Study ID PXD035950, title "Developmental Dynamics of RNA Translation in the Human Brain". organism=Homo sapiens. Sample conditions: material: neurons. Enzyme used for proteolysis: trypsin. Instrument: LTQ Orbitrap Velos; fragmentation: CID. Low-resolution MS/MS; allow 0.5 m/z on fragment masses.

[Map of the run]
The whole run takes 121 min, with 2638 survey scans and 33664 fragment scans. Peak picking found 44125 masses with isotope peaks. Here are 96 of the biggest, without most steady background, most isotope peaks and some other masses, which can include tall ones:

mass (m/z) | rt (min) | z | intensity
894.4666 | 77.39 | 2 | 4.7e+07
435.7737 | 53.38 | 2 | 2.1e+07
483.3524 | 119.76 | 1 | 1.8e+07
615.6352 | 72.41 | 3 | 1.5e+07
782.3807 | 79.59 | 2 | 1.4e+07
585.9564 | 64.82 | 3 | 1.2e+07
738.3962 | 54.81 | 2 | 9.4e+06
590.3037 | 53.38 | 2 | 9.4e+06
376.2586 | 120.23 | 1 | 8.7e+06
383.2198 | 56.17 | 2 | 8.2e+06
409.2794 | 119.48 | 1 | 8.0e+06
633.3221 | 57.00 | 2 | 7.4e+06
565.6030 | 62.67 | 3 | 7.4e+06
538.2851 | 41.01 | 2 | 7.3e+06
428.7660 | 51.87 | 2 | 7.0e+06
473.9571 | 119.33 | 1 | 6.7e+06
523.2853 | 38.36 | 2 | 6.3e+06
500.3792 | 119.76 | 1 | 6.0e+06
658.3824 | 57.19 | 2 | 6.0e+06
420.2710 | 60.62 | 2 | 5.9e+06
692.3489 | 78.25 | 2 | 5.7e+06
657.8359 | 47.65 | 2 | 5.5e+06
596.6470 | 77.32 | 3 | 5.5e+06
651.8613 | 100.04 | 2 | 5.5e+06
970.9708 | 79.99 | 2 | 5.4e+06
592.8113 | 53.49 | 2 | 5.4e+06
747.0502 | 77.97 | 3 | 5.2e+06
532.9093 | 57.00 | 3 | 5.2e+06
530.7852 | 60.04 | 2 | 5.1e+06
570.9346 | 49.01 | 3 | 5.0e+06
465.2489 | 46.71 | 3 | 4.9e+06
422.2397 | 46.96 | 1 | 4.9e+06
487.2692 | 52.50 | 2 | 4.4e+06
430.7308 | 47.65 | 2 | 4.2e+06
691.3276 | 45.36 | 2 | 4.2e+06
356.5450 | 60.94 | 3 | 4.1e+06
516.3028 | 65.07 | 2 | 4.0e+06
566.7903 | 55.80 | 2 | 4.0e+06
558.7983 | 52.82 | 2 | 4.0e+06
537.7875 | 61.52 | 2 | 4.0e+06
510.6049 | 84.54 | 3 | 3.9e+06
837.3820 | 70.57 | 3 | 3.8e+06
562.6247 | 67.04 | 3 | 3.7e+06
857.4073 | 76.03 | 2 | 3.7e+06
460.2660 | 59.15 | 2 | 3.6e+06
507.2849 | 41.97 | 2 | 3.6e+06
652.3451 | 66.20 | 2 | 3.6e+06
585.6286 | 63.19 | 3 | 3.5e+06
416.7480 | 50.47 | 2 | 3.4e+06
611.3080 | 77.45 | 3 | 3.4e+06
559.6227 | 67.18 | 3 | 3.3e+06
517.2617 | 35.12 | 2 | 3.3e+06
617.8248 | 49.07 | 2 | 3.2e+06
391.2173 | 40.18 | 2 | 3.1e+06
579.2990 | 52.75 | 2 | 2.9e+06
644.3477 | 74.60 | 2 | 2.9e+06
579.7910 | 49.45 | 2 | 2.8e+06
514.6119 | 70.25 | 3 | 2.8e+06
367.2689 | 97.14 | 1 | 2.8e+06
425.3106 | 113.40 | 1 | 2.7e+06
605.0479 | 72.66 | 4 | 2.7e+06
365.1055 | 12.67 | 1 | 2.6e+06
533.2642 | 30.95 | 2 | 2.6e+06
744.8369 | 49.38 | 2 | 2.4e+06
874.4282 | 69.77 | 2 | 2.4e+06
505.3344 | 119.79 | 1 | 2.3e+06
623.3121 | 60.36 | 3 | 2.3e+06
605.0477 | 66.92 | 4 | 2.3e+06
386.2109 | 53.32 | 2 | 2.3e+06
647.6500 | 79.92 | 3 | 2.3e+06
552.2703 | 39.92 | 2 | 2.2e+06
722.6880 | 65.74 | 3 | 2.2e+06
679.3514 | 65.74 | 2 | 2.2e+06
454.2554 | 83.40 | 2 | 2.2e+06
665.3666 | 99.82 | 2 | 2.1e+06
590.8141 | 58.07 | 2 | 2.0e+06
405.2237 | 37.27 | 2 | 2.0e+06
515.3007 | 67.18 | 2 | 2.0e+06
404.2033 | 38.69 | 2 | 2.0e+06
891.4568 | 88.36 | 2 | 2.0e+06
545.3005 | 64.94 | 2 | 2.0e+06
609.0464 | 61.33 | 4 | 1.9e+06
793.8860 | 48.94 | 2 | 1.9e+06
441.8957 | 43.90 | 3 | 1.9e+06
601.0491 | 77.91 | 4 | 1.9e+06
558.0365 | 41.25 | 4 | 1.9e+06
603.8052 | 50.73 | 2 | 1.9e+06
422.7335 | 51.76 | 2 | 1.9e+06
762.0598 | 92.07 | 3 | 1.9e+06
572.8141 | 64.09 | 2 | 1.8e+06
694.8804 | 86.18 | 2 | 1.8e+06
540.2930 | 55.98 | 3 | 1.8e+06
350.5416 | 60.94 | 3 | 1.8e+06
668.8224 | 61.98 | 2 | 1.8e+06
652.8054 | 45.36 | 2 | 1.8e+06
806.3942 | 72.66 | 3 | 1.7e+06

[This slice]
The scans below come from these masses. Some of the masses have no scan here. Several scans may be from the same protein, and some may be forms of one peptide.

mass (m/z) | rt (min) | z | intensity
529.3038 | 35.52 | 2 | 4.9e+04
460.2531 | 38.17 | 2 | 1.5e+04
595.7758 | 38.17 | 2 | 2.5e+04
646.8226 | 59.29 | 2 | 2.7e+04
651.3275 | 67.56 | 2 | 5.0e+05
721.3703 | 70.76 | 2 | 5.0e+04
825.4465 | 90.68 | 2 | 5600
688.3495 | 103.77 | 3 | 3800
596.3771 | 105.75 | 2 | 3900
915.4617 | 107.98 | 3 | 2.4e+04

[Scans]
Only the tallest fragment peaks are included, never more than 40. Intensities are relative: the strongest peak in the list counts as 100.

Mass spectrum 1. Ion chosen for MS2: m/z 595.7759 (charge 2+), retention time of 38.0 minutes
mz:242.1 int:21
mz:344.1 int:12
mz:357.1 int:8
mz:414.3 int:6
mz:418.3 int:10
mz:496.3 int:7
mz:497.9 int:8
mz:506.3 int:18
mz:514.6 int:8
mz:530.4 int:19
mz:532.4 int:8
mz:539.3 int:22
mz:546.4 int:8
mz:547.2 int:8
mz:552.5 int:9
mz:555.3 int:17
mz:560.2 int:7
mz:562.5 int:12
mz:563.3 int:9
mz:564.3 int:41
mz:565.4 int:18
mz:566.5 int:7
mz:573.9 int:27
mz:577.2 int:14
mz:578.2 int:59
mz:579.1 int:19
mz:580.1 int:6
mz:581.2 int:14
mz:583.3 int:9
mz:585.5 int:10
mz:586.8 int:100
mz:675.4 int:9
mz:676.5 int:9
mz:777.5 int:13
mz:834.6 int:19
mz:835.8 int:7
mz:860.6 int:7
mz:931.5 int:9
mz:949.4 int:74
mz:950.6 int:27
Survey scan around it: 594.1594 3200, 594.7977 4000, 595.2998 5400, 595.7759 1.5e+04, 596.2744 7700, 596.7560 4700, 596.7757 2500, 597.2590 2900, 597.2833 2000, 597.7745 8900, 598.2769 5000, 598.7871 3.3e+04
Explained peaks:
m/z 418.3: y3 +QDR
m/z 777.5: y6 +PDF
m/z 834.6: y7 +G
m/z 949.4: y8 +D
m/z 539.3: y9++ +Q
m/z 242.1: b2 +IQ
m/z 357.1: b3 +D
m/z 414.3: b4 +G
m/z 931.5: y8-H2O
m/z 586.8: parent-H2O++
m/z 835.8: y7 13C
m/z 950.6: y8 13C
Interpretation: IQDGPDFQDR (prob. 0.99)

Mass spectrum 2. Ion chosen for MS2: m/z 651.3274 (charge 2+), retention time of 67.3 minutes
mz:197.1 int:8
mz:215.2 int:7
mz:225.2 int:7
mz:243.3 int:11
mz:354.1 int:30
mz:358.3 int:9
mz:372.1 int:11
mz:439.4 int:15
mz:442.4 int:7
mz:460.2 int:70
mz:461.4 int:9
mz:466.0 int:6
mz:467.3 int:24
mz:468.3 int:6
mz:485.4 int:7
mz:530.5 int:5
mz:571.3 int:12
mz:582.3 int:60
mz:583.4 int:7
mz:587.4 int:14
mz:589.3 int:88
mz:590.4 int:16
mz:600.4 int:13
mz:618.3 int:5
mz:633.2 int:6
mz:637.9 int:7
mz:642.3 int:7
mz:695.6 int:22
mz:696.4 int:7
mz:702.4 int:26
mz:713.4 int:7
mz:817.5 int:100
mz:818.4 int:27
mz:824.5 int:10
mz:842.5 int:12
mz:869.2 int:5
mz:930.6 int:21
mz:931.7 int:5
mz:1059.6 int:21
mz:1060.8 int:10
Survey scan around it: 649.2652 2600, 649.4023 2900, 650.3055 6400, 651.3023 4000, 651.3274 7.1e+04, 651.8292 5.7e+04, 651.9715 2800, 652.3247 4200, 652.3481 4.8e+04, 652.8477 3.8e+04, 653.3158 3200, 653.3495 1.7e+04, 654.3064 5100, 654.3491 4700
Explained peaks:
m/z 460.2: y4
m/z 589.3: y5 +E
m/z 702.4: y6 +I
m/z 817.5: y7 +D
m/z 930.6: y8 +I
m/z 466.0: y8++
m/z 1059.6: y9 +E
m/z 530.5: y9++
m/z 243.3: b2 +EI
m/z 372.1: b3 +E
m/z 485.4: b4 +I
m/z 600.4: b5 +D
m/z 713.4: b6 +I
m/z 842.5: b7 +E
m/z 442.4: y4-H2O
m/z 571.3: y5-H2O
m/z 225.2: b2-H2O
m/z 354.1: b3-H2O
m/z 467.3: b4-H2O
m/z 582.3: b5-H2O
m/z 824.5: b7-H2O
m/z 215.2: a2
m/z 642.3: parent-H2O++
m/z 461.4: y4 13C
m/z 583.4: b5-H2O 13C
m/z 590.4: y5 13C
m/z 818.4: y7 13C
m/z 931.7: y8 13C
m/z 1060.8: y9 13C
Interpretation: EIEIDIEPTDK (prob. 0.99)

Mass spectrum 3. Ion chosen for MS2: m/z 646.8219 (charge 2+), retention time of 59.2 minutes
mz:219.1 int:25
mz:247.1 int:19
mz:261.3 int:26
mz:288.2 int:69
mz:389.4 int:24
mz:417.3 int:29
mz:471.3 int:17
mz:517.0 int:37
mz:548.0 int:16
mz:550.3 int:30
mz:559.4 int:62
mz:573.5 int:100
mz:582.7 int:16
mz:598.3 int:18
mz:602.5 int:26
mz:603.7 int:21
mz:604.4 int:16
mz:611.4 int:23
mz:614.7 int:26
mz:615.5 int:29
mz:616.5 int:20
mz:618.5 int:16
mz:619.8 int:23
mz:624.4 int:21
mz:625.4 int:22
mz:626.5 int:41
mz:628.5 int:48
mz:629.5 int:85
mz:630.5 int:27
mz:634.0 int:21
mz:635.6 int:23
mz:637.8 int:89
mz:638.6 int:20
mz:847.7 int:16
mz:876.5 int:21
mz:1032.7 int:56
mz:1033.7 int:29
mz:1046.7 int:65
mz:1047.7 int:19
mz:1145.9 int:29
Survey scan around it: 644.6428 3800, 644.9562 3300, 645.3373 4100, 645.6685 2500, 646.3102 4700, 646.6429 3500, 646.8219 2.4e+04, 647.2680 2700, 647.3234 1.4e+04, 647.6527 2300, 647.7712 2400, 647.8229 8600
Explained peaks:
m/z 261.3: y2 +LE
m/z 876.5: y7
m/z 1046.7: y9 +GI
m/z 417.3: b4
m/z 1032.7: b9
m/z 517.0: b9++
m/z 615.5: y5-H2O
m/z 219.1: a2
m/z 389.4: y3 or a4
m/z 573.5: y10++ or b10++
m/z 1145.9: y10 or b10
m/z 637.8: parent-H2O++
m/z 1033.7: b9 13C
m/z 1047.7: y9 13C
Interpretation: FVGIKDEDQLE (prob. 0.95)

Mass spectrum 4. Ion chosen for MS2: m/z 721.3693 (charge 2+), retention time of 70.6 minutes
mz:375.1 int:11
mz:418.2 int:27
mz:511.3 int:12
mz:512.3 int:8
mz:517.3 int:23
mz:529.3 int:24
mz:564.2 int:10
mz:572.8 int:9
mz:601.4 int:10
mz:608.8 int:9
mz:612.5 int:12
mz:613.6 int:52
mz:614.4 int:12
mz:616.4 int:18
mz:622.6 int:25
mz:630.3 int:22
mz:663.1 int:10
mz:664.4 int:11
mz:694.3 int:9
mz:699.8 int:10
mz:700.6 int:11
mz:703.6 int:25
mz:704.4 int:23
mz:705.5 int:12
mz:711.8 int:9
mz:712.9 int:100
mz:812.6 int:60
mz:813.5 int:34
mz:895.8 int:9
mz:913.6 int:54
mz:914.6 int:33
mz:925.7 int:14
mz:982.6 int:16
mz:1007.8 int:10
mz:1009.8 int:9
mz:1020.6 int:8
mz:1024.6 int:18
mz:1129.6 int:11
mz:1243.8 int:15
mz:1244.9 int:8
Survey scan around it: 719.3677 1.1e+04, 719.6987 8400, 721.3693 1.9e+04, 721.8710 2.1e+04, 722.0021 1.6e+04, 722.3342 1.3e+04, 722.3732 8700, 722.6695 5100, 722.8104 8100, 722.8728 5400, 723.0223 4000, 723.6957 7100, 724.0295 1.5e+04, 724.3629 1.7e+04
Explained peaks:
m/z 418.2: y3 +DFH
m/z 517.3: y4 +V
m/z 616.4: y5 +V
m/z 812.6: y7 +PV
m/z 913.6: y8 +T
m/z 1129.6: y10 +SE
m/z 1243.8: y11 +N
m/z 622.6: y11++
m/z 529.3: b5
m/z 630.3: b6 +T
m/z 925.7: b9 +PVV
m/z 1024.6: b10 +V
m/z 663.1: y12-H2O++
m/z 511.3: b5-H2O
m/z 813.5: y7 13C
m/z 914.6: y8 13C
m/z 1244.9: y11 13C
Interpretation: VVNSETPVVVDFH (prob. 0.99)

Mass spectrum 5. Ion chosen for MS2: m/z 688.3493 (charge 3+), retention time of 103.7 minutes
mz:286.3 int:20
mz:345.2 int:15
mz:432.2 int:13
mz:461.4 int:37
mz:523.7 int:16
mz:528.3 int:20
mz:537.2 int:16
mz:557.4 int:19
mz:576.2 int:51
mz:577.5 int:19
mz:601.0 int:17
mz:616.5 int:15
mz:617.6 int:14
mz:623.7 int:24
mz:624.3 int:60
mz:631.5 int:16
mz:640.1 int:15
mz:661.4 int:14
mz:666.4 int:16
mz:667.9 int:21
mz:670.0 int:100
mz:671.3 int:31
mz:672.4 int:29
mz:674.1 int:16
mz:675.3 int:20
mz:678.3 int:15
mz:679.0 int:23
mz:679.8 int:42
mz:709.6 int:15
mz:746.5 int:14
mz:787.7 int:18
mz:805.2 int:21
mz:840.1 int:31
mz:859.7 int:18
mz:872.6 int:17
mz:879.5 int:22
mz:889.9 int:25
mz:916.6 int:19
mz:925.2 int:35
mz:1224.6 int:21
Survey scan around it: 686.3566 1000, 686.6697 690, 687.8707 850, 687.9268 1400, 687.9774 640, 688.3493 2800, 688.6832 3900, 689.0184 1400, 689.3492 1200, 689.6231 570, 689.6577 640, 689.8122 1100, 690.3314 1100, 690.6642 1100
Explained peaks:
m/z 461.4: y4
m/z 576.2: y5 +D
m/z 859.7: y8 +GLL
m/z 840.1: y15++
m/z 889.9: y16++ +V
m/z 925.2: y17++ +A
m/z 286.3: b3 +DVA
m/z 631.5: b12++
m/z 679.0: b13-H2O++
Interpretation: DVAVAFTEEELGLLDSAQR (prob. 0.90)

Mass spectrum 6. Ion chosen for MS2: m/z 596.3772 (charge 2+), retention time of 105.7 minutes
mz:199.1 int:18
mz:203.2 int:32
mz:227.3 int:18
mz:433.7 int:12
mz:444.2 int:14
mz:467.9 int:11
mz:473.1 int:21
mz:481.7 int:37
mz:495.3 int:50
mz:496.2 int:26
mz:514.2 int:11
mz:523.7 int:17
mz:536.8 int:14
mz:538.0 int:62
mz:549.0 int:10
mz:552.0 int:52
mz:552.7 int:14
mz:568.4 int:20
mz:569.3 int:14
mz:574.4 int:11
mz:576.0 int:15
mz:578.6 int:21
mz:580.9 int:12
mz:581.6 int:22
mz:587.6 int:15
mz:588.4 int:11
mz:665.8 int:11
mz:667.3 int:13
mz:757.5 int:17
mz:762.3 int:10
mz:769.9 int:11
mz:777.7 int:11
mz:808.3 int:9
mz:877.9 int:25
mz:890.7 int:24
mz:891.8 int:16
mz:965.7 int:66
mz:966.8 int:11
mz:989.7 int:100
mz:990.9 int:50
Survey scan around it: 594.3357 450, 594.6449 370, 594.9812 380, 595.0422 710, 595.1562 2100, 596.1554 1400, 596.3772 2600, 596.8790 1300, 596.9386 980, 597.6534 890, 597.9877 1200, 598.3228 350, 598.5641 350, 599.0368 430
Explained peaks:
m/z 203.2: y2 +LA
m/z 965.7: y10
m/z 227.3: b2 +IL
m/z 989.7: b10
m/z 495.3: b10++
m/z 552.0: b11++ +L
m/z 587.6: parent-H2O++
m/z 966.8: y10 13C
m/z 990.9: b10 13C
Interpretation: ILGGSVLHLVLA (prob. 0.99)

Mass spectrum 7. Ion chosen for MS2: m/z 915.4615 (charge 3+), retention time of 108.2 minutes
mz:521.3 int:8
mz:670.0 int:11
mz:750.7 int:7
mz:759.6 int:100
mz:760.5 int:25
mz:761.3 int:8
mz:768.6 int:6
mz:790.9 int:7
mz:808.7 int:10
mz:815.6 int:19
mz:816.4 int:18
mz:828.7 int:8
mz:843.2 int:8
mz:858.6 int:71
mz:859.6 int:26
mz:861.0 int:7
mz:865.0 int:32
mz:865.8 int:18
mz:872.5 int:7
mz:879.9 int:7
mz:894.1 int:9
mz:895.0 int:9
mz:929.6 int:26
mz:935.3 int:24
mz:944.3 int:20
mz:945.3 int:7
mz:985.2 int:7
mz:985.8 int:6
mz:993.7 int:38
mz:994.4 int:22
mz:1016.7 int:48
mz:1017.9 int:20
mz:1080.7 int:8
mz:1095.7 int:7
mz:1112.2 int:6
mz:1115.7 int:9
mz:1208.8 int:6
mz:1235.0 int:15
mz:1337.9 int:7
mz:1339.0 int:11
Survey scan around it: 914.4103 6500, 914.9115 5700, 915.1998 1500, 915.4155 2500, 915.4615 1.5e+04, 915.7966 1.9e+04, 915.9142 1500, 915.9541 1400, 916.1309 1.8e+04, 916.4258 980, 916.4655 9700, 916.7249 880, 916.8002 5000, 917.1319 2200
Explained peaks:
m/z 759.6: y7
m/z 858.6: y8 +V
m/z 929.6: y9 +A
m/z 1016.7: y10 +S
m/z 1115.7: y11 +V
m/z 861.0: y16++
m/z 1095.7: b10
m/z 1208.8: b11 +I
m/z 1337.9: b12 +E
m/z 815.6: b14++ +YE
m/z 865.0: b15++ +V
m/z 944.3: b17++ +SA
m/z 993.7: b18++ +V
m/z 760.5: y7 13C
m/z 859.6: y8 13C
m/z 1017.9: y10 13C
Interpretation: VDIDDHTDLAIEYEVSAVPTVLAMK (prob. 0.90)

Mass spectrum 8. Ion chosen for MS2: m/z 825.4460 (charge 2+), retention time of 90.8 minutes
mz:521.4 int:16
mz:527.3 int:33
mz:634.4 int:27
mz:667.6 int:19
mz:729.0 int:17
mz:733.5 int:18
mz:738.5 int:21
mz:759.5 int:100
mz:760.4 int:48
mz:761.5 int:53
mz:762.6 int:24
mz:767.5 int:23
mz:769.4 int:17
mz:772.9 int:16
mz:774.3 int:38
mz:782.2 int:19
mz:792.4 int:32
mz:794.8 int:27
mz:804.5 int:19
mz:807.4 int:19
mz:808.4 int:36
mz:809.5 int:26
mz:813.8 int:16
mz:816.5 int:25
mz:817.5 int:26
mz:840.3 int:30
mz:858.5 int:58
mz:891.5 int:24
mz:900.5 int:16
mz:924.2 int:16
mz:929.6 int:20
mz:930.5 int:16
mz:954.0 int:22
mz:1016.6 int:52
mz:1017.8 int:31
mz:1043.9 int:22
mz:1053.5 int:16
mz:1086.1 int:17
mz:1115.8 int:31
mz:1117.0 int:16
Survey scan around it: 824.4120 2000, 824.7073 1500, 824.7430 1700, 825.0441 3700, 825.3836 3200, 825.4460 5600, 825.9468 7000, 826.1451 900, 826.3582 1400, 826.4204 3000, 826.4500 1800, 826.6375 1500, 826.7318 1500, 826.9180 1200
Compared with scan 7, this peptide measures about 1094.49 Da lighter. Shared peaks include that scan's y7, y8, y9, y10 and y11.
Explained peaks:
m/z 759.5: y7
m/z 858.5: y8 +V
m/z 929.6: y9 +A
m/z 1016.6: y10 +S
m/z 1115.8: y11 +V
m/z 634.4: b5
m/z 792.4: b7 +SA
m/z 891.5: b8 +V
m/z 816.5: parent-H2O++
m/z 760.4: y7 13C
m/z 1017.8: y10 13C
m/z 1117.0: y11 13C
Interpretation: IEYEVSAVPTVLAMK (prob. 0.90)

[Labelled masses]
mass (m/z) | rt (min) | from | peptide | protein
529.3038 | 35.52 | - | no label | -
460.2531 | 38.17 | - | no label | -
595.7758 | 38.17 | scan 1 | IQDGPDFQDR | TXN2
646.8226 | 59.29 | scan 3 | FVGIKDEDQLE | TXN2
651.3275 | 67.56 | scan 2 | EIEIDIEPTDK | NEDD8
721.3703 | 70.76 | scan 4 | VVNSETPVVVDFH | TXN2
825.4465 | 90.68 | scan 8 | IEYEVSAVPTVLAMK | TXN2
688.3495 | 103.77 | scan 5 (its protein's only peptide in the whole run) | DVAVAFTEEELGLLDSAQR | ZNF235 (rests on one peptide)
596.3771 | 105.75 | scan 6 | ILGGSVLHLVLA | NEDD8
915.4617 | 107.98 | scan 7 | VDIDDHTDLAIEYEVSAVPTVLAMK | TXN2

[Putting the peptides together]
- Scans 1, 3, 4, 7 and 8: 5 peptides of Thioredoxin, mitochondrial (TXN2, Q99757). These scans cover residues 64-86, 116-140 and 148-158 of its 166 residues.
- Scans 2 and 6: 2 peptides of Ubiquitin-like protein NEDD8 (NEDD8, Q15843). These scans cover residues 12-22 and 61-72 of its 81 residues.